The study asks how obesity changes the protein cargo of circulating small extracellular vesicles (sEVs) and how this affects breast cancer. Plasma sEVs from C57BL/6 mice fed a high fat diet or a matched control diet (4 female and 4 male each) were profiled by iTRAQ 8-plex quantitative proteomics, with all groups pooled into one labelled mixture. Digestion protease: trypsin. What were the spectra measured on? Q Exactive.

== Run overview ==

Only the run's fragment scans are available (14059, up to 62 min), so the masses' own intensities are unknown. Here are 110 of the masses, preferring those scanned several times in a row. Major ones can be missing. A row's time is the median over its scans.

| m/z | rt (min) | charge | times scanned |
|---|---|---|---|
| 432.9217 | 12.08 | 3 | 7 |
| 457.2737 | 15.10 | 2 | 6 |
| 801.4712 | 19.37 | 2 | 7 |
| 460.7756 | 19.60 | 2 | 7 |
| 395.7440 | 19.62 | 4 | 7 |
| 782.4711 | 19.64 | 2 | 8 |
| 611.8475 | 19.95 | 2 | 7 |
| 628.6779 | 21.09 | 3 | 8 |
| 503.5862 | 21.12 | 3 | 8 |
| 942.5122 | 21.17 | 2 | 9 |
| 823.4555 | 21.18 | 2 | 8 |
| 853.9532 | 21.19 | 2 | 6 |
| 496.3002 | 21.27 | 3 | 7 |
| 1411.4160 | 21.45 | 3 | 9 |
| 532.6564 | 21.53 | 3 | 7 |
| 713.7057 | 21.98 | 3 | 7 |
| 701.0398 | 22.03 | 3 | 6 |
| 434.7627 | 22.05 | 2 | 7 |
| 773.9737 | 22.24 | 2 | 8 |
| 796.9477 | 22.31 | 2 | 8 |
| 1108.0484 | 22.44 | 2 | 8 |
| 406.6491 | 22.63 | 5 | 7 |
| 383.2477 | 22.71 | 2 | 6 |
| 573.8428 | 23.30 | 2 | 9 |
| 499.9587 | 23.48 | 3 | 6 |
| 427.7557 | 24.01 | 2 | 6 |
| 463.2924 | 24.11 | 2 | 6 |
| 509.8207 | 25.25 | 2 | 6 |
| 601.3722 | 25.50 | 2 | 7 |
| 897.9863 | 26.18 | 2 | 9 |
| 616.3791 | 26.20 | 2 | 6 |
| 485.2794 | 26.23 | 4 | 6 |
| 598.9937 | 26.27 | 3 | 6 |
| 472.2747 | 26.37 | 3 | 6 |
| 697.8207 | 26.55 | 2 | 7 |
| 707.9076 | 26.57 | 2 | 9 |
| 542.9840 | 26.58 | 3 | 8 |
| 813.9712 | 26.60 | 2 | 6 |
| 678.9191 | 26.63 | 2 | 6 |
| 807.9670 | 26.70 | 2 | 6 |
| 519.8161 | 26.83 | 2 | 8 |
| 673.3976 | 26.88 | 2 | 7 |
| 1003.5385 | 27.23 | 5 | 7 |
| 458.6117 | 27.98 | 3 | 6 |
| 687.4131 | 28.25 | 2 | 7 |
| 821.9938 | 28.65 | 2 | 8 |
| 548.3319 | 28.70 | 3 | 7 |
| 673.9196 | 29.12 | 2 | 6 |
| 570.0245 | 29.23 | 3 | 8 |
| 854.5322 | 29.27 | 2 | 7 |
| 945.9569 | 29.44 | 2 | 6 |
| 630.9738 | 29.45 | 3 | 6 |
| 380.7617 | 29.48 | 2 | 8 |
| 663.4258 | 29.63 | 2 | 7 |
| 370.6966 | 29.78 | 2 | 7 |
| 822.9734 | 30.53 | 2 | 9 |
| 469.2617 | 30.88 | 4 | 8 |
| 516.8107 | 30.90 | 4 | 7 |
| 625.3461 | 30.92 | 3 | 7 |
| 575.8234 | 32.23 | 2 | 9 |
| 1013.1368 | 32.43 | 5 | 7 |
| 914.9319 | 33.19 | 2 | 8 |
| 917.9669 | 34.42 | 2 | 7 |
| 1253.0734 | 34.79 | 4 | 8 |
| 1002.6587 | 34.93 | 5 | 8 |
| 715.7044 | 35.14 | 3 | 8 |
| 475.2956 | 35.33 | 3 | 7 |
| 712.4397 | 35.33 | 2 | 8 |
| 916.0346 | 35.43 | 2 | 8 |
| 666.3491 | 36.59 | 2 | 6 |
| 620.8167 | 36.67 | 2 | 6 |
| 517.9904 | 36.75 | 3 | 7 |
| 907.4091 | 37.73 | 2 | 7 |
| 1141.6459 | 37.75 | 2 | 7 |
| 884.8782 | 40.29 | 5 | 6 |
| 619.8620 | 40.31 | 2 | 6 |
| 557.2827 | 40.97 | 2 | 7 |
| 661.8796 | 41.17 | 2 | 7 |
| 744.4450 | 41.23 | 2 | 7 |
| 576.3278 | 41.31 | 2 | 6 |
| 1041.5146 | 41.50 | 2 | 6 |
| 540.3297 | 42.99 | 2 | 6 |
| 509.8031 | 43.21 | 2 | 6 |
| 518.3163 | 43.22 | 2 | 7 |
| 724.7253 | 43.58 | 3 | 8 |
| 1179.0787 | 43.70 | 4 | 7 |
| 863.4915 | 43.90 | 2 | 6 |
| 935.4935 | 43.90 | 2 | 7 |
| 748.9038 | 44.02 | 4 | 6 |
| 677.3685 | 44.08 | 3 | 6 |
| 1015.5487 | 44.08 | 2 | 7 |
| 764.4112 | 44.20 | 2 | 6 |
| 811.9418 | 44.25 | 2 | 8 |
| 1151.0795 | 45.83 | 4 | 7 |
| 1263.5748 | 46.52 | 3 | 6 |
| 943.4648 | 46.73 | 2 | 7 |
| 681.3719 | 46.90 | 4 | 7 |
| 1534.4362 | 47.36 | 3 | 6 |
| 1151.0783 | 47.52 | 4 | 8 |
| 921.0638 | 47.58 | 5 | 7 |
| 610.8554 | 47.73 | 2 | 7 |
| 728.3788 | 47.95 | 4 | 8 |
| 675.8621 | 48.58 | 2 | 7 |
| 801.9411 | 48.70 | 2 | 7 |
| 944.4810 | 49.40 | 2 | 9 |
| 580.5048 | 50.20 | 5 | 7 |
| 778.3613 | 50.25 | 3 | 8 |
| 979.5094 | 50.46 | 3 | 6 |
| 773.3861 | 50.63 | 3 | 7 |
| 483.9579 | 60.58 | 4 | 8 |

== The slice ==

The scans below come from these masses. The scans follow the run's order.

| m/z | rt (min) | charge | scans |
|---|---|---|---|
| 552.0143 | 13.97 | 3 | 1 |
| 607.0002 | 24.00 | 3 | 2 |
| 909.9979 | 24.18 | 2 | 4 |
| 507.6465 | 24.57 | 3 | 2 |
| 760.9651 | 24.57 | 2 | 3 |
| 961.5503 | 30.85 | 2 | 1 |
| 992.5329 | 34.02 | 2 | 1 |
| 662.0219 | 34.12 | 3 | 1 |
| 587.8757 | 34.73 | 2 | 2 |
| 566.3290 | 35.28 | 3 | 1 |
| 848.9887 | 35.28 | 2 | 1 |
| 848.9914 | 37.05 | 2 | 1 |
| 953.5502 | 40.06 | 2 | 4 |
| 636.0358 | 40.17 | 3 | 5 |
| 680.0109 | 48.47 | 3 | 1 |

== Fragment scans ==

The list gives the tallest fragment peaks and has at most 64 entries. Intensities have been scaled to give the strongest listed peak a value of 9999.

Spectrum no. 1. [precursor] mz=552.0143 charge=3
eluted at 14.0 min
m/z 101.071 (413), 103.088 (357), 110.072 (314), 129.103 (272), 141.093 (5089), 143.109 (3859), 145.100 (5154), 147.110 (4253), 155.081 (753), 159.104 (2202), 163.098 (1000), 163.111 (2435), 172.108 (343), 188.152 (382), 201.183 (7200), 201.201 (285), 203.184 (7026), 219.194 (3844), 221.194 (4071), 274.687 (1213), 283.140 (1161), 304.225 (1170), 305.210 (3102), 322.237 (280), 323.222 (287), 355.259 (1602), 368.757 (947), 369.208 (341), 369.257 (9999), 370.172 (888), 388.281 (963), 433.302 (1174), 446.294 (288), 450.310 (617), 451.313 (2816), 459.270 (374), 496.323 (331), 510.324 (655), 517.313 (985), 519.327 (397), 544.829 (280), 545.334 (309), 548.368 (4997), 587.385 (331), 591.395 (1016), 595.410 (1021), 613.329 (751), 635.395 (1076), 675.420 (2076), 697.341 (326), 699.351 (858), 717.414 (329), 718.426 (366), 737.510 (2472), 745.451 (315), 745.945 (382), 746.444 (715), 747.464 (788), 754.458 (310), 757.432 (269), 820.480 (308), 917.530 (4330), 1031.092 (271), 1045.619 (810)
Identified fragments: 451.313: y1; 548.368: y2; 274.687: y2 2+; 635.395: y3; 820.480: y5; 917.530: y6; 459.270: y6 2+; 737.510: b1; 369.257: b1 2+; 446.294: b3 2+; 510.324: b4 2+; 433.302: y1-H2O; 745.451: y4-H2O; 544.829: b5-H2O 2+; 545.334: b5-NH3 2+; 283.140: internal-PGQ; 370.172: internal-PGQS; 101.071: Q immonium; 305.210: whole tag
Likeliest peptide: [iTRAQ8plex]-K[iTRAQ8plex]PGQSPK[iTRAQ8plex]
Confidence in the match: 0.99

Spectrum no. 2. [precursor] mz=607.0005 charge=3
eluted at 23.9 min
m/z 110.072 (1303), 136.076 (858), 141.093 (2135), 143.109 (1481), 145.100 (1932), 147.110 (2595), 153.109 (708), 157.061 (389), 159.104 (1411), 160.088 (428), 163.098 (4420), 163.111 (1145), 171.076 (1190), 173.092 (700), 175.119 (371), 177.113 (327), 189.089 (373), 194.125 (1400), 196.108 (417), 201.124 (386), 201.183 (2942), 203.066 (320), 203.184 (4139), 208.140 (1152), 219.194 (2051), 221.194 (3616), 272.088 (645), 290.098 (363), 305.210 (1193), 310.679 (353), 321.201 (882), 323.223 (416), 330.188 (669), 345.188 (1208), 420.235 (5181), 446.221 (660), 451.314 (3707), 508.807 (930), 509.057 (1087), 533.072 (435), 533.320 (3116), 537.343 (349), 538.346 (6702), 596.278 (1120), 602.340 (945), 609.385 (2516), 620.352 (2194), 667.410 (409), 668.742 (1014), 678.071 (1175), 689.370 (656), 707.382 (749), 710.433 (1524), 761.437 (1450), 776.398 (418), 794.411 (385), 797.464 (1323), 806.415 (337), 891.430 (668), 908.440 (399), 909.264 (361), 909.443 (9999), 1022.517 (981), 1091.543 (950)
Identified fragments: 451.314: y1; 538.346: y2; 609.385: y3; 710.433: y4; 797.464: y5; 420.235: b1; 533.320: b2; 620.352: b3; 707.382: b4; 794.411: b5; 909.443: b6; 1022.517: b7; 602.340: b3-H2O; 689.370: b4-H2O; 776.398: b5-H2O; 891.430: b6-H2O; 1091.543: b8-H2O; 173.092: internal-TA; 201.124: internal-LS; 203.066: internal-SD; 272.088: internal-SSD-H2O; 290.098: internal-SSD; 305.210: whole tag
Likeliest peptide: [iTRAQ8plex]-DLSSSDLSTASK[iTRAQ8plex]
Confidence in the match: 0.99

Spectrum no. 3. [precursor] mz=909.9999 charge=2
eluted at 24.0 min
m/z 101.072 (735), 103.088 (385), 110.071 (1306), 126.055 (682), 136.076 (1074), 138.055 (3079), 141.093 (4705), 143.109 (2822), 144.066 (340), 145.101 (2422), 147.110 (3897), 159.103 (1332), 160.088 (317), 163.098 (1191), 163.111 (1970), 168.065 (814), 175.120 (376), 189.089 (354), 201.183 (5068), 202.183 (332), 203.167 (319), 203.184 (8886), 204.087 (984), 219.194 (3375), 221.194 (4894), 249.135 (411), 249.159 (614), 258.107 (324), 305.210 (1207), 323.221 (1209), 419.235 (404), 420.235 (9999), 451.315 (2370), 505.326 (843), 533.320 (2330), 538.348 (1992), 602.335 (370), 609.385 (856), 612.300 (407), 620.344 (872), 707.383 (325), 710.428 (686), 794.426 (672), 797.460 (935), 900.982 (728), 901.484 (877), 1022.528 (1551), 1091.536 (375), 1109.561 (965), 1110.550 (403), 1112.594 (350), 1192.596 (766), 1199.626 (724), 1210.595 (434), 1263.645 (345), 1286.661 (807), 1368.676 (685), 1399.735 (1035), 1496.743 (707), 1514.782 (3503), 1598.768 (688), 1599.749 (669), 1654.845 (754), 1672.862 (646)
The same neutral mass as scan 2, at another charge and at about the same time. The peaks in common include that scan's b4, b5, b7, y1, y2, y3, y4 and y5.
Identified fragments: 451.315: y1; 538.348: y2; 609.385: y3; 710.428: y4; 797.460: y5; 1112.594: y8; 1199.626: y9; 1286.661: y10; 1399.735: y11; 420.235: b1; 533.320: b2; 620.344: b3; 707.383: b4; 794.426: b5; 1022.528: b7; 1109.561: b8; 1210.595: b9; 1368.676: b11; 602.335: b3-H2O; 1091.536: b8-H2O; 1192.596: b9-H2O; 1263.645: b10-H2O; 505.326: a2; 900.982: precursor-H2O 2+; 901.484: precursor-NH3 2+; 305.210: whole tag
Likeliest peptide: [iTRAQ8plex]-DLSSSDLSTASK[iTRAQ8plex]
Confidence in the match: 0.99

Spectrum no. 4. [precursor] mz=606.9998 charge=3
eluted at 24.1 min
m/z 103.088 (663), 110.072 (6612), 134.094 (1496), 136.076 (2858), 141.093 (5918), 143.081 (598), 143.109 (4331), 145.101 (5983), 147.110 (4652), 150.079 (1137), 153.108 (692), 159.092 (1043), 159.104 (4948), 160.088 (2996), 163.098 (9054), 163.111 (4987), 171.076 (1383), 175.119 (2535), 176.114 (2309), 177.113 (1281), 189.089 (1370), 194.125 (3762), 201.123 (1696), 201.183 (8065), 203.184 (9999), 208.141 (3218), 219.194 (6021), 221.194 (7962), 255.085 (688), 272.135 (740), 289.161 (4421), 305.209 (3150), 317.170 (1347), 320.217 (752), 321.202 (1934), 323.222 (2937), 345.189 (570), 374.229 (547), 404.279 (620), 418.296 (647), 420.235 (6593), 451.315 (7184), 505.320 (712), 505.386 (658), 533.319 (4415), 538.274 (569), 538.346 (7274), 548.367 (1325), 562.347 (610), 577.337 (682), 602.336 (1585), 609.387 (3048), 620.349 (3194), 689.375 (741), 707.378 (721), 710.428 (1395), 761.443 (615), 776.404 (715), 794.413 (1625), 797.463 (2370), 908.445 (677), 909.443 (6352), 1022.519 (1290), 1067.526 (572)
Same precursor as scan 2 and at about the same time. The peaks in common include scan 2's b5, b6, b7, y1, y2, y3, y4 and y5.
Identified fragments: 451.315: y1; 538.346: y2; 609.387: y3; 710.428: y4; 797.463: y5; 420.235: b1; 533.319: b2; 620.349: b3; 707.378: b4; 794.413: b5; 909.443: b6; 1022.519: b7; 602.336: b3-H2O; 689.375: b4-H2O; 776.404: b5-H2O; 505.320: a2; 305.209: whole tag
Likeliest peptide: [iTRAQ8plex]-DLSSSDLSTASK[iTRAQ8plex]
Confidence in the match: 0.99

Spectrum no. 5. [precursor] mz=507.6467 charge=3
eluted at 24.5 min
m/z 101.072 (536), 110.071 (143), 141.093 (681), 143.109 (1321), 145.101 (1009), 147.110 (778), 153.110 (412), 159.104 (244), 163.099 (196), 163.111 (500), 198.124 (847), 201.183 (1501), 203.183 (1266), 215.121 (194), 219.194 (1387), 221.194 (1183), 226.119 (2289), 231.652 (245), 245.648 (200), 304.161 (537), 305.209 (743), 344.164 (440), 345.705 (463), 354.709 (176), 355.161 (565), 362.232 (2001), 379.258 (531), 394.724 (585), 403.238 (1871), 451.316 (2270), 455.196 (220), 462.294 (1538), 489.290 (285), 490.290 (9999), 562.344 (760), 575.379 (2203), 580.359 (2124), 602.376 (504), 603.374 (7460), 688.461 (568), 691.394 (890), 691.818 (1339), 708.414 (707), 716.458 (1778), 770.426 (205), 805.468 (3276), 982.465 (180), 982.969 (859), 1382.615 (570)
Identified fragments: 451.316: y1; 580.359: y2; 708.414: y3; 354.709: y3 2+; 805.468: y4; 403.238: y4 2+; 362.232: b1; 490.290: b2; 603.374: b3; 716.458: b4; 562.344: y2-H2O; 691.394: y3-NH3; 345.705: y3-H2O 2+; 394.724: y4-NH3 2+; 462.294: a2; 575.379: a3; 688.461: a4; 198.124: internal-PQ-CO; 226.119: internal-PQ; 355.161: internal-PQE; 101.072: Q immonium; 305.209: whole tag
Likeliest peptide: [iTRAQ8plex]-GQLLPQEK[iTRAQ8plex]
Confidence in the match: 0.99

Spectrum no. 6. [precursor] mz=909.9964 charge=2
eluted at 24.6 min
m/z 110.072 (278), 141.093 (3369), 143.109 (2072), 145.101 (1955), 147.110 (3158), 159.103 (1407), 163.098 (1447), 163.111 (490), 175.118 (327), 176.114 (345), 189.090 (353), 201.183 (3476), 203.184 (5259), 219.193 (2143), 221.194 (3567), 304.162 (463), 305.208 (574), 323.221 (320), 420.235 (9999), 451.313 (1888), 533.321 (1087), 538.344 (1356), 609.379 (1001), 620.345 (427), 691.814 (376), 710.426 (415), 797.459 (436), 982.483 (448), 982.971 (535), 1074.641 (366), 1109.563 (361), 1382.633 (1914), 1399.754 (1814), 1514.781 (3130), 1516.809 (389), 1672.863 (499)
Same neutral mass as scan 4, at another charge and at about the same time. Shared peaks include scan 4's b1, b2, b3, y1, y2, y3, y4 and y5.
Identified fragments: 451.313: y1; 538.344: y2; 609.379: y3; 710.426: y4; 797.459: y5; 1399.754: y11; 420.235: b1; 533.321: b2; 620.345: b3; 1109.563: b8; 305.208: whole tag
Likeliest peptide: [iTRAQ8plex]-DLSSSDLSTASK[iTRAQ8plex]
Confidence in the match: 0.99

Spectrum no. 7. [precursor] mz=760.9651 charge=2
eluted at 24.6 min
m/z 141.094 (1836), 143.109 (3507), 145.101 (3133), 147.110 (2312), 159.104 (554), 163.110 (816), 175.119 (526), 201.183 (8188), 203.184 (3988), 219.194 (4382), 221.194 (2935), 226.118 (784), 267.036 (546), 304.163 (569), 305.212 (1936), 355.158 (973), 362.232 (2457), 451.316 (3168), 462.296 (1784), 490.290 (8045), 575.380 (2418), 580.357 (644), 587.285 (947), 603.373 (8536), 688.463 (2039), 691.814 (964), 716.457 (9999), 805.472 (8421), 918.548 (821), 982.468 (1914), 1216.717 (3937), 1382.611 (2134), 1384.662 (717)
The same neutral mass as scan 5, in a different charge state and at about the same time. Shared peaks include that scan's b1, b2, b3, b4, y1, y2 and y4.
Identified fragments: 451.316: y1; 580.357: y2; 805.472: y4; 918.548: y5; 362.232: b1; 490.290: b2; 603.373: b3; 716.457: b4; 462.296: a2; 575.380: a3; 688.463: a4; 226.118: internal-PQ; 355.158: internal-PQE; 305.212: whole tag
Likeliest peptide: [iTRAQ8plex]-GQLLPQEK[iTRAQ8plex]
Confidence in the match: 0.99

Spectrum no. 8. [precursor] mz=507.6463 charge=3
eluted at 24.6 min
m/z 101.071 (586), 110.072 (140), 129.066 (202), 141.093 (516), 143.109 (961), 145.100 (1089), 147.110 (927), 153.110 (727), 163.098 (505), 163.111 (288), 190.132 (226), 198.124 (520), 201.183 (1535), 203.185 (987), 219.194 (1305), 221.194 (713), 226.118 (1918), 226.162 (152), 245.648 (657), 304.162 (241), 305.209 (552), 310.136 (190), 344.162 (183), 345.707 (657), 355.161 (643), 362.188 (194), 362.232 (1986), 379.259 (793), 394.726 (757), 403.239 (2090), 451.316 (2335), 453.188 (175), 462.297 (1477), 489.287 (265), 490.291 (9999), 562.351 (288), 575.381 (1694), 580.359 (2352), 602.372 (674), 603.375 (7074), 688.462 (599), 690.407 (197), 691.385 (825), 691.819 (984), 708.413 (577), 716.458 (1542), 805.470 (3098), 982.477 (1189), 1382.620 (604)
The same precursor as scan 5 and at about the same time. Recurring here: scan 5's b2, b3, b4, y1, y2, y3, y4 and y4 2+.
Identified fragments: 451.316: y1; 226.162: y1 2+; 580.359: y2; 708.413: y3; 805.470: y4; 403.239: y4 2+; 362.232: b1; 490.291: b2; 603.375: b3; 716.458: b4; 562.351: y2-H2O; 690.407: y3-H2O; 691.385: y3-NH3; 345.707: y3-H2O 2+; 394.726: y4-NH3 2+; 462.297: a2; 575.381: a3; 688.462: a4; 198.124: internal-PQ-CO; 226.118: internal-PQ; 355.161: internal-PQE; 101.071: Q immonium; 305.209: whole tag
Likeliest peptide: [iTRAQ8plex]-GQLLPQEK[iTRAQ8plex]
Confidence in the match: 0.99

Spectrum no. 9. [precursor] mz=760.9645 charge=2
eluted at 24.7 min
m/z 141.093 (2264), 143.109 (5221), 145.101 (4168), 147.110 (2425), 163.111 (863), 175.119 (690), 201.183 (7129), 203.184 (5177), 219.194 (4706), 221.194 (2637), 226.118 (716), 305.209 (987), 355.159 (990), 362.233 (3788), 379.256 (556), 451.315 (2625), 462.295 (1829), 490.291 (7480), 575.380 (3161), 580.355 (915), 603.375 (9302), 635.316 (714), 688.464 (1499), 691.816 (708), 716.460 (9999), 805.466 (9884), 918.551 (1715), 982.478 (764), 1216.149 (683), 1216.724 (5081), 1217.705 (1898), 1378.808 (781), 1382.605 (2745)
The same precursor as scan 7 and at about the same time. The peaks in common include that scan's b1, b2, b3, b4, y1, y2, y4 and y5.
Identified fragments: 451.315: y1; 580.355: y2; 805.466: y4; 918.551: y5; 362.233: b1; 490.291: b2; 603.375: b3; 716.460: b4; 462.295: a2; 575.380: a3; 688.464: a4; 226.118: internal-PQ; 355.159: internal-PQE; 305.209: whole tag
Likeliest peptide: [iTRAQ8plex]-GQLLPQEK[iTRAQ8plex]
Confidence in the match: 0.99

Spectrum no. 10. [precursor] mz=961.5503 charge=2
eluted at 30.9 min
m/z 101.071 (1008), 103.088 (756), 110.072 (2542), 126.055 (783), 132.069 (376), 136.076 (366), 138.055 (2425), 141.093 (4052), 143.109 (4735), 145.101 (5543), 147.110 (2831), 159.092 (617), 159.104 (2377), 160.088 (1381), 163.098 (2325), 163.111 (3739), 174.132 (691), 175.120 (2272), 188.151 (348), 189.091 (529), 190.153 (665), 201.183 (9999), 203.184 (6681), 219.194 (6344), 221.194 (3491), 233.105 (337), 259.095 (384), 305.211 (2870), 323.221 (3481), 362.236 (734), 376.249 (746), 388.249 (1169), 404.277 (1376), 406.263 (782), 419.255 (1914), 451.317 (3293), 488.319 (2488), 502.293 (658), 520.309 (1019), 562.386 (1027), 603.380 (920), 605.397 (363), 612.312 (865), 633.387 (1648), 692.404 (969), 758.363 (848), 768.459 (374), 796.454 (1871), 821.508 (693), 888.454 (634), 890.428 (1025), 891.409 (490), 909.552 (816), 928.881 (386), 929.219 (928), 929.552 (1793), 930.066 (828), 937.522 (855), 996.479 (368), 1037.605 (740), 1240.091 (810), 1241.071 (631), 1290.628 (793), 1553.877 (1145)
Identified fragments: 451.317: y1; 419.255: b1; 520.309: b2; 633.387: b3; 796.454: b4; 909.552: b5; 1037.605: b6; 821.508: y5-CH4SO; 502.293: b2-H2O; 605.397: a3; 768.459: a4; 929.552: precursor-CH4SO 2+; 101.071: Q immonium; 136.076: Y immonium
Likeliest peptide: [iTRAQ8plex]-NTLYLQM[Oxidation]SSLK[iTRAQ8plex]
Confidence in the match: 0.90

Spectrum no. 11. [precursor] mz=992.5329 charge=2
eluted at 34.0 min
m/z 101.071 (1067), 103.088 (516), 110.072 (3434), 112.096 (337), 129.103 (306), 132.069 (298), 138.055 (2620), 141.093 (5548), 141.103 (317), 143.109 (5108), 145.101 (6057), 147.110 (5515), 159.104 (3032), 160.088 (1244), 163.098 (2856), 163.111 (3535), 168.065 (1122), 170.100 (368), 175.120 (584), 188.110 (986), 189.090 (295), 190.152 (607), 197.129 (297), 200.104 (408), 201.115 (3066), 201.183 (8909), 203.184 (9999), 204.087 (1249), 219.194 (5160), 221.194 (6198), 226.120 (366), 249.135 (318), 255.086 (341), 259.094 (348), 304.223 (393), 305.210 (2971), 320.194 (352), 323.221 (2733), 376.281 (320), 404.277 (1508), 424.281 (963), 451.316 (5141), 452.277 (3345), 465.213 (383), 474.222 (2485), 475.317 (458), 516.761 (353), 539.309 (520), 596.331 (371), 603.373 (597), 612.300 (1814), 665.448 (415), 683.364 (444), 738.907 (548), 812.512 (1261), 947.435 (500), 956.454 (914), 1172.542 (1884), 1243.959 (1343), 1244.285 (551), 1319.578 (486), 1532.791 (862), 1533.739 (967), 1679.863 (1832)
Identified fragments: 451.316: y1; 665.448: y3; 812.512: y4; 1532.791: y12; 452.277: b1; 539.309: b2; 596.331: b3; 683.364: b4; 956.454: b7; 1172.542: b9; 1533.739: b12; 424.281: a1; 305.210: whole tag
Likeliest peptide: [iTRAQ8plex]-FSGSGSETDFTLK[iTRAQ8plex]
Confidence in the match: 0.90

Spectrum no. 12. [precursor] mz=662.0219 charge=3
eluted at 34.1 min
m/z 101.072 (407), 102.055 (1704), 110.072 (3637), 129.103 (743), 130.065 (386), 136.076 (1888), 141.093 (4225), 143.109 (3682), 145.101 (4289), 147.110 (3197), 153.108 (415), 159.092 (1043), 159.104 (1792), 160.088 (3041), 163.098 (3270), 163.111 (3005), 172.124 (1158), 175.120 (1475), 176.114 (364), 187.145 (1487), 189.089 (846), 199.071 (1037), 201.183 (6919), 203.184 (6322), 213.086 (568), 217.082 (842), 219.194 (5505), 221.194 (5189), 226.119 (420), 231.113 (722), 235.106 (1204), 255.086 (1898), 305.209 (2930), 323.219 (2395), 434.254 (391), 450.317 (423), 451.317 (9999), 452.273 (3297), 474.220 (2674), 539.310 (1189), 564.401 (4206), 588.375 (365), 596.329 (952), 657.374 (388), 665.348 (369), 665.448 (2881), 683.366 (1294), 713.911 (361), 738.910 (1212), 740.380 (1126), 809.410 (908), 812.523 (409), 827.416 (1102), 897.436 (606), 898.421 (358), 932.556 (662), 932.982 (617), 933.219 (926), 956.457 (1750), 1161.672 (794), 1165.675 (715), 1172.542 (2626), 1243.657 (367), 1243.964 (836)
Same neutral mass as scan 11, at another charge and at about the same time. Recurring here: scan 11's b2, b3, b4, b7, b9, y1, y3 and y4.
Identified fragments: 451.317: y1; 564.401: y2; 665.448: y3; 812.523: y4; 452.273: b1; 539.310: b2; 596.329: b3; 683.366: b4; 740.380: b5; 827.416: b6; 956.457: b7; 1172.542: b9; 665.348: b4-H2O; 809.410: b6-H2O; 102.055: E immonium; 305.209: whole tag
Likeliest peptide: [iTRAQ8plex]-FSGSGSETDFTLK[iTRAQ8plex]
Confidence in the match: 0.99

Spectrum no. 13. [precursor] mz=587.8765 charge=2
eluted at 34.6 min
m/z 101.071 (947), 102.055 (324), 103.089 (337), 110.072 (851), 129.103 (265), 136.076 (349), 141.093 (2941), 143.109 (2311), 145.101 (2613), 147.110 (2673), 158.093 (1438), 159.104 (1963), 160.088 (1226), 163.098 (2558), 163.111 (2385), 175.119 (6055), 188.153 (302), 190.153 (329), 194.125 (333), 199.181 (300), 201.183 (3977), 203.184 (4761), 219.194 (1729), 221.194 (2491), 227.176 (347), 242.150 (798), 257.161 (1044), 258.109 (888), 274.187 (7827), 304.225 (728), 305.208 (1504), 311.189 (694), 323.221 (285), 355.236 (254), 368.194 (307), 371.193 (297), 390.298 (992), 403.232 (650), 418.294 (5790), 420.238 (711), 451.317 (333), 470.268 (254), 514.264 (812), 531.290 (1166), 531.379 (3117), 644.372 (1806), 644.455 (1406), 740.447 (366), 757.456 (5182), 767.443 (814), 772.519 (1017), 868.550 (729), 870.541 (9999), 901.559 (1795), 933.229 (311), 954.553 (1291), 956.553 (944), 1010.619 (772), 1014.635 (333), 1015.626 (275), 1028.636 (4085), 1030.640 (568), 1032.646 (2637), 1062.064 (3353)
Identified fragments: 175.119: y1; 274.187: y2; 403.232: y3; 531.290: y4; 644.372: y5; 757.456: y6; 418.294: b1; 531.379: b2; 644.455: b3; 772.519: b4; 901.559: b5; 158.093: y1-NH3; 257.161: y2-NH3; 514.264: y4-NH3; 390.298: a1; 355.236: internal-LLQ; 371.193: internal-LQE; 101.071: Q immonium; 102.055: E immonium
Likeliest peptide: [iTRAQ8plex]-LLLQEVR
Confidence in the match: 0.99

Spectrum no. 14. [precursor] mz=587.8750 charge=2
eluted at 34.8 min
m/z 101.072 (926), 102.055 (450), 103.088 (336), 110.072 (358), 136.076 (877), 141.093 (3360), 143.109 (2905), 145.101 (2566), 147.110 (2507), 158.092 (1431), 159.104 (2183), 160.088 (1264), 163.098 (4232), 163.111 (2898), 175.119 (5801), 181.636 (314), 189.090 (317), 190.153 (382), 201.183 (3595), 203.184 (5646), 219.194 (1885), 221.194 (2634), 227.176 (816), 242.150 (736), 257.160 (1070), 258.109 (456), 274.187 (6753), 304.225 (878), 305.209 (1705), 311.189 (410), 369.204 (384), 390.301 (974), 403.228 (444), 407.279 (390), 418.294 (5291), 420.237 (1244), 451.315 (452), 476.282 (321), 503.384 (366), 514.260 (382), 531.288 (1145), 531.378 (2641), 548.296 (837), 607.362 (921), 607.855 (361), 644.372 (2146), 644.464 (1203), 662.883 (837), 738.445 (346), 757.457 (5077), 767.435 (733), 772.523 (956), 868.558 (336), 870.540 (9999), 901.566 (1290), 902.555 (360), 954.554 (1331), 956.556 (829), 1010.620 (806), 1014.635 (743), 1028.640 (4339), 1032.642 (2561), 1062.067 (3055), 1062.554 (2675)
The same precursor as scan 13 and at about the same time. Recurring here: that scan's b4, b5, y1, y2, y3, y4, y5 and y6.
Identified fragments: 175.119: y1; 274.187: y2; 403.228: y3; 531.288: y4; 644.372: y5; 757.457: y6; 418.294: b1; 531.378: b2; 644.464: b3; 772.523: b4; 901.566: b5; 158.092: y1-NH3; 257.160: y2-NH3; 514.260: y4-NH3; 390.301: a1; 503.384: a2; 101.072: Q immonium; 102.055: E immonium
Likeliest peptide: [iTRAQ8plex]-LLLQEVR
Confidence in the match: 0.99

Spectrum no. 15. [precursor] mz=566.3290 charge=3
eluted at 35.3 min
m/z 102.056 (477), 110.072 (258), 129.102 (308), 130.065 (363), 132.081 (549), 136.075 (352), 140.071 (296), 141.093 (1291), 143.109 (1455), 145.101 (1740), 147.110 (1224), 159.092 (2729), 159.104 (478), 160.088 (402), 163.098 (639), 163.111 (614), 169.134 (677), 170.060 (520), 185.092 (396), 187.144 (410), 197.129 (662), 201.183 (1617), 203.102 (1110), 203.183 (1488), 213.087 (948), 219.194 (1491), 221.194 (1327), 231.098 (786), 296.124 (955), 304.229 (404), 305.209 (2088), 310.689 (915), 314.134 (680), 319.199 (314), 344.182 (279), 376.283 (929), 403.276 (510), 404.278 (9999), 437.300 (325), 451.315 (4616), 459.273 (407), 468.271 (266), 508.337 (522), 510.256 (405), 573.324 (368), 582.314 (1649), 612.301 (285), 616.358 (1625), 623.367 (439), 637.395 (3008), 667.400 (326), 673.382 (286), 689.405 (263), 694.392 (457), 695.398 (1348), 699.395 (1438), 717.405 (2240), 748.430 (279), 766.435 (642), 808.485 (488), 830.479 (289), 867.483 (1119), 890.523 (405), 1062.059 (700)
Identified fragments: 451.315: y1; 637.395: y2; 319.199: y2 2+; 766.435: y3; 867.483: y4; 404.278: b1; 616.358: b3; 717.405: b4; 310.689: y2-NH3 2+; 748.430: y3-H2O; 699.395: b4-H2O; 376.283: a1; 689.405: a4; 185.092: internal-PD-CO; 203.102: internal-TE-CO; 213.087: internal-PD; 231.098: internal-TE; 296.124: internal-PDT-H2O; 314.134: internal-PDT; 344.182: internal-ITE; 102.056: E immonium; 159.092: W immonium; 305.209: whole tag
Likeliest peptide: [iTRAQ8plex]-VPDTITEWK[iTRAQ8plex]
Confidence in the match: 0.99
Likely also present: [iTRAQ8plex]-YNILPVADGK[iTRAQ8plex], charge 3, m/z 566.67; its peaks: 508.337: y2; 582.314: b2; 623.367: y3; 695.398: b3; 808.485: b4; 890.523: y6

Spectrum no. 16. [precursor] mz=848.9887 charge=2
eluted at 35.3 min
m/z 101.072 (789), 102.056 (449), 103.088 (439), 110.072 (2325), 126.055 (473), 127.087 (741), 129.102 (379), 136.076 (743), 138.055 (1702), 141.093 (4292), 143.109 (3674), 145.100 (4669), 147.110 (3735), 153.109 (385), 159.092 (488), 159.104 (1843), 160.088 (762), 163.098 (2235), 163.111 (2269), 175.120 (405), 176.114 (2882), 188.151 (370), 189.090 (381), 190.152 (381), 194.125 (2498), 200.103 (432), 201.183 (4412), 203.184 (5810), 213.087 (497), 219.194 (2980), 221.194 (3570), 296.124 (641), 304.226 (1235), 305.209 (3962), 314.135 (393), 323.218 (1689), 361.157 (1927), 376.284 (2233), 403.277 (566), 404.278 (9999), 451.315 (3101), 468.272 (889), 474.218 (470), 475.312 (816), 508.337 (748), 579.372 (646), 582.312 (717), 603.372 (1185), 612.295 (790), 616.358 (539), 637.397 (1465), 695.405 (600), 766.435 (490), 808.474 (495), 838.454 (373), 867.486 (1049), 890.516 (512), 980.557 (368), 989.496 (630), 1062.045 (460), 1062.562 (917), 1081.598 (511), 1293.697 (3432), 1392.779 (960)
The same neutral mass as scan 15, in a different charge state and at about the same time. Recurring here: scan 15's b1, b3, y1, y2, y3 and y4.
Identified fragments: 451.315: y1; 637.397: y2; 766.435: y3; 867.486: y4; 980.557: y5; 1081.598: y6; 1293.697: y8; 404.278: b1; 616.358: b3; 376.284: a1; 296.124: internal-PDT-H2O; 314.135: internal-PDT; 102.056: E immonium; 159.092: W immonium; 305.209: whole tag
Likeliest peptide: [iTRAQ8plex]-VPDTITEWK[iTRAQ8plex]
Confidence in the match: 0.99

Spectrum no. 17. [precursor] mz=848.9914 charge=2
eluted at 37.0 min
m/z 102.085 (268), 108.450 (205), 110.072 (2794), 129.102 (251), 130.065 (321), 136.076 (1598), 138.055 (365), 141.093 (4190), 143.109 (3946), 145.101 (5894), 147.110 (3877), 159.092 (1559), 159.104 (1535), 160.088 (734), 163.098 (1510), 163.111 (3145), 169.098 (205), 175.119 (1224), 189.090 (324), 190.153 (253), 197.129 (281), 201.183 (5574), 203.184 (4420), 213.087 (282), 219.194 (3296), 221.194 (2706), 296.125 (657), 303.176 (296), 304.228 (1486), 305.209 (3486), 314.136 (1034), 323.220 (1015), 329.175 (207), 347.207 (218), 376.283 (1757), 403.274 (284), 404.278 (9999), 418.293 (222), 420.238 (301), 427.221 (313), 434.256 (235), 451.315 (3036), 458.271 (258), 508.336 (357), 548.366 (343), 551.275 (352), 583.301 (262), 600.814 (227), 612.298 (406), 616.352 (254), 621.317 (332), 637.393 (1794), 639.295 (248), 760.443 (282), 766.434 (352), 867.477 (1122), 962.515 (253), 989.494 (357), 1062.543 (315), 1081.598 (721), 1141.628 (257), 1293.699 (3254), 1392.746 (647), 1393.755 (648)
The same neutral mass as scan 15, at another charge, but 2 min later. Recurring here: that scan's b1, b3, y1, y2, y3 and y4.
Identified fragments: 451.315: y1; 637.393: y2; 766.434: y3; 867.477: y4; 434.256: y4 2+; 1081.598: y6; 1293.699: y8; 404.278: b1; 616.352: b3; 376.283: a1; 159.092: W immonium; 305.209: whole tag
Likeliest peptide: [iTRAQ8plex]-VPDTITEWK[iTRAQ8plex]
Confidence in the match: 0.98

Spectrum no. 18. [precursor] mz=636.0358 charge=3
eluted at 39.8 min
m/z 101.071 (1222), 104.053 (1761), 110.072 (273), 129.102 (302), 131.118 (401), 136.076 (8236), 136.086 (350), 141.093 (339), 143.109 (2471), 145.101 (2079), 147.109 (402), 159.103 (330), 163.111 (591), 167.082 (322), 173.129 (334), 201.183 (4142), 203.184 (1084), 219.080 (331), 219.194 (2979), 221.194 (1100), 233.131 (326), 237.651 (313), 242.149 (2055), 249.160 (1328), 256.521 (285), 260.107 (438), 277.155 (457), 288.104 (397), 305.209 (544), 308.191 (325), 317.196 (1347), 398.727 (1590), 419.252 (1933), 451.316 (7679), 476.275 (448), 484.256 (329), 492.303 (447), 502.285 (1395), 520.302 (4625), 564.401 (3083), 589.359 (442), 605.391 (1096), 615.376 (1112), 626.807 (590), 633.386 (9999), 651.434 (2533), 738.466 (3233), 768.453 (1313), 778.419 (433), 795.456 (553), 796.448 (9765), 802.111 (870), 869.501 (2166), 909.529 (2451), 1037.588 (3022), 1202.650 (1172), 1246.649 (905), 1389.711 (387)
Relative to scan 10, the neutral mass is about 16.00 Da lighter. The peaks in common include scan 10's b1, b2, b3, b4, b6 and y1.
Identified fragments: 451.316: y1; 564.401: y2; 651.434: y3; 738.466: y4; 869.501: y5; 419.252: b1; 520.302: b2; 633.386: b3; 796.448: b4; 909.529: b5; 1037.588: b6; 502.285: b2-H2O; 615.376: b3-H2O; 492.303: a2; 605.391: a3; 768.453: a4; 219.080: internal-MS; 242.149: internal-LQ; 249.160: internal-LY-CO; 260.107: internal-QM; 277.155: internal-LY; 101.071: Q immonium; 104.053: M immonium; 136.076: Y immonium; 305.209: whole tag
Likeliest peptide: [iTRAQ8plex]-NTLYLQMSSLK[iTRAQ8plex]
Confidence in the match: 0.99

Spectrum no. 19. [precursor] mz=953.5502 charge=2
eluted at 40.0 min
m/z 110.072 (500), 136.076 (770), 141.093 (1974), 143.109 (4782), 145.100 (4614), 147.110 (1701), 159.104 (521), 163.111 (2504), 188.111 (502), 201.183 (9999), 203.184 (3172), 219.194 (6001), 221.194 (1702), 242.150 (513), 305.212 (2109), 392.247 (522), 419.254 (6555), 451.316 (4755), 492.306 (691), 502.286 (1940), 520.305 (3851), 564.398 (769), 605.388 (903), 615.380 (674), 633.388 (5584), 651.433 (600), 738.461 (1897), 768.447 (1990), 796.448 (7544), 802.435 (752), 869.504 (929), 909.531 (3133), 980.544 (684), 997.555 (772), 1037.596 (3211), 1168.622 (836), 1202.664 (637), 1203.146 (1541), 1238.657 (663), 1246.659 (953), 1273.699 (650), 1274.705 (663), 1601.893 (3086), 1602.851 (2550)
Same neutral mass as scan 18, at another charge and at about the same time. Shared peaks include scan 18's b4, b5, b6, y1, y2, y3, y4 and y5.
Identified fragments: 451.316: y1; 564.398: y2; 651.433: y3; 738.461: y4; 869.504: y5; 997.555: y6; 1273.699: y8; 419.254: b1; 520.305: b2; 633.388: b3; 796.448: b4; 909.531: b5; 1037.596: b6; 1168.622: b7; 980.544: y6-NH3; 502.286: b2-H2O; 615.380: b3-H2O; 1238.657: b8-NH3; 492.306: a2; 605.388: a3; 242.150: internal-LQ; 136.076: Y immonium; 305.212: whole tag; 1274.705: y8 13C
Likeliest peptide: [iTRAQ8plex]-NTLYLQMSSLK[iTRAQ8plex]
Confidence in the match: 0.99

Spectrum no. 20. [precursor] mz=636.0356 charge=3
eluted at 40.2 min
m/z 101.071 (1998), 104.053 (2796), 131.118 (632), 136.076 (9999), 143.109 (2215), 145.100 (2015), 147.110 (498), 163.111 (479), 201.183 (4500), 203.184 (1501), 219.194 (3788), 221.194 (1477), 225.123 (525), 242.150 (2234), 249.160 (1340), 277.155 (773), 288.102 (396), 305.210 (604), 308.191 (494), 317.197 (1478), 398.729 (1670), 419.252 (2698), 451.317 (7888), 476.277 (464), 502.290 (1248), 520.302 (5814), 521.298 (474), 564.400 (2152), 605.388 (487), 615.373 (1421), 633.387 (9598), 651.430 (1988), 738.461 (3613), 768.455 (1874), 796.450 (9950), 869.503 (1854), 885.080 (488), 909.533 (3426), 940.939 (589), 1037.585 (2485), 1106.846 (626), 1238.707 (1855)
Same precursor as scan 18 and at about the same time. Shared peaks include that scan's b4, b5, b6, y1, y2, y3, y4 and y5.
Identified fragments: 451.317: y1; 564.400: y2; 651.430: y3; 738.461: y4; 869.503: y5; 419.252: b1; 520.302: b2; 633.387: b3; 796.450: b4; 909.533: b5; 1037.585: b6; 502.290: b2-H2O; 615.373: b3-H2O; 605.388: a3; 768.455: a4; 242.150: internal-LQ; 249.160: internal-LY-CO; 277.155: internal-LY; 101.071: Q immonium; 104.053: M immonium; 136.076: Y immonium; 305.210: whole tag
Likeliest peptide: [iTRAQ8plex]-NTLYLQMSSLK[iTRAQ8plex]
Confidence in the match: 0.99

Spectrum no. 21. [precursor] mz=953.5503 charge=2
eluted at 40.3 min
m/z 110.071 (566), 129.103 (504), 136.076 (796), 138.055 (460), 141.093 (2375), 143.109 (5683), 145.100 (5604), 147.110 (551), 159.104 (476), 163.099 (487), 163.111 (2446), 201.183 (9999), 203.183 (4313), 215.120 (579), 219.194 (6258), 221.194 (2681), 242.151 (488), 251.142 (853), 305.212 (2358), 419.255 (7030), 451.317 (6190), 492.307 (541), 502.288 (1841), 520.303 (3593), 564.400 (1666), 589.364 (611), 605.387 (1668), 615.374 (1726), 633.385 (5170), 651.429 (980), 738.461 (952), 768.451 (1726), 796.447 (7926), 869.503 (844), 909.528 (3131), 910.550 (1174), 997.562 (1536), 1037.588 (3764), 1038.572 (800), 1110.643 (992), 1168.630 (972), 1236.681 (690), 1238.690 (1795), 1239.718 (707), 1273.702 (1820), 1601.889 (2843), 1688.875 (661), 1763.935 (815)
The same precursor as scan 19 and at about the same time. The peaks in common include scan 19's b7, y1, y2, y3, y4, y5, y6 and y8.
Identified fragments: 451.317: y1; 564.400: y2; 651.429: y3; 738.461: y4; 869.503: y5; 997.562: y6; 1110.643: y7; 1273.702: y8; 419.255: b1; 520.303: b2; 633.385: b3; 796.447: b4; 909.528: b5; 1037.588: b6; 1168.630: b7; 502.288: b2-H2O; 615.374: b3-H2O; 492.307: a2; 605.387: a3; 768.451: a4; 242.151: internal-LQ; 136.076: Y immonium; 305.212: whole tag
Likeliest peptide: [iTRAQ8plex]-NTLYLQMSSLK[iTRAQ8plex]
Confidence in the match: 0.99

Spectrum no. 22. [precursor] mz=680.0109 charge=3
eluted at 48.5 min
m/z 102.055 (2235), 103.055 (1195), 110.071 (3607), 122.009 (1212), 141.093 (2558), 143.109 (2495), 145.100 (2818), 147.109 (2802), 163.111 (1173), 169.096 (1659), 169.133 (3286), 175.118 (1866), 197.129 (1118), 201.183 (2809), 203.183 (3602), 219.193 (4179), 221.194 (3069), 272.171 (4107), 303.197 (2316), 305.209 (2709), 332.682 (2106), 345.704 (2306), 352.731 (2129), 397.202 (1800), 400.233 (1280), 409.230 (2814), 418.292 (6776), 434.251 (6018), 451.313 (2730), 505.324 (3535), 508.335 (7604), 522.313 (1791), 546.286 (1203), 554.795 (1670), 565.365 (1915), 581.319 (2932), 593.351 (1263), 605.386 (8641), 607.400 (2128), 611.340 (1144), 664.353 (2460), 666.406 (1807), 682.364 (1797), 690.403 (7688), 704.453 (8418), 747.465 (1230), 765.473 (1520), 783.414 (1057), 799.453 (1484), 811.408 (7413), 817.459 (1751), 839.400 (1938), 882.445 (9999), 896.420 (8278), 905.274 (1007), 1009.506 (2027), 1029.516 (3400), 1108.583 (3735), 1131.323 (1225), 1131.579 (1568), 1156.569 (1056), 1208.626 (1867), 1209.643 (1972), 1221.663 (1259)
Identified fragments: 175.118: y1; 272.171: y2; 409.230: y3; 522.313: y4; 593.351: y5; 690.403: y6; 345.704: y6 2+; 839.400: y7; 896.420: y8; 1009.506: y9; 1156.569: y10; 434.251: b1; 581.319: b2; 682.364: b3; 811.408: b4; 882.445: b5; 1029.516: b6; 664.353: b3-H2O; 783.414: a4; 102.055: E immonium; 110.071: H immonium; 305.209: whole tag
Likeliest peptide: [+304.2054]-EFTEAFLGC[+45.9877]PAIHPR
Confidence in the match: 0.90
Likely also present: [iTRAQ8plex]-IFTVDNNLLPVGK[iTRAQ8plex], charge 3, m/z 680.07; its peaks: 451.313: y1; 508.335: y2; 565.365: b2; 666.406: b3; 704.453: y4; 765.473: b4; 1108.583: b7

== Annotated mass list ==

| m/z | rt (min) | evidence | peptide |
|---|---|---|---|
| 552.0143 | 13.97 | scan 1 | [iTRAQ8plex]-K[iTRAQ8plex]PGQSPK[iTRAQ8plex] |
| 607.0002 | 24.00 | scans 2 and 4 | [iTRAQ8plex]-DLSSSDLSTASK[iTRAQ8plex] |
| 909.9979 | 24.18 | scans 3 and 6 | [iTRAQ8plex]-DLSSSDLSTASK[iTRAQ8plex] |
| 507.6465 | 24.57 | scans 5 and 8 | [iTRAQ8plex]-GQLLPQEK[iTRAQ8plex] |
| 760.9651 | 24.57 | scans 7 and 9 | [iTRAQ8plex]-GQLLPQEK[iTRAQ8plex] |
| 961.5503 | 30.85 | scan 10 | [iTRAQ8plex]-NTLYLQM[Oxidation]SSLK[iTRAQ8plex] |
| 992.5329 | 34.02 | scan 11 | [iTRAQ8plex]-FSGSGSETDFTLK[iTRAQ8plex] |
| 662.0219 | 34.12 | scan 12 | [iTRAQ8plex]-FSGSGSETDFTLK[iTRAQ8plex] |
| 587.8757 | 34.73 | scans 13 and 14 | [iTRAQ8plex]-LLLQEVR |
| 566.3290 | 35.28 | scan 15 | [iTRAQ8plex]-VPDTITEWK[iTRAQ8plex] |
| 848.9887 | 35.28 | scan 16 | [iTRAQ8plex]-VPDTITEWK[iTRAQ8plex] |
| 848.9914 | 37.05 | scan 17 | [iTRAQ8plex]-VPDTITEWK[iTRAQ8plex] |
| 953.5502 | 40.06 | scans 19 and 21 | [iTRAQ8plex]-NTLYLQMSSLK[iTRAQ8plex] |
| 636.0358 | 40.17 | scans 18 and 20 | [iTRAQ8plex]-NTLYLQMSSLK[iTRAQ8plex] |
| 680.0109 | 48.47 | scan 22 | [+304.2054]-EFTEAFLGC[+45.9877]PAIHPR |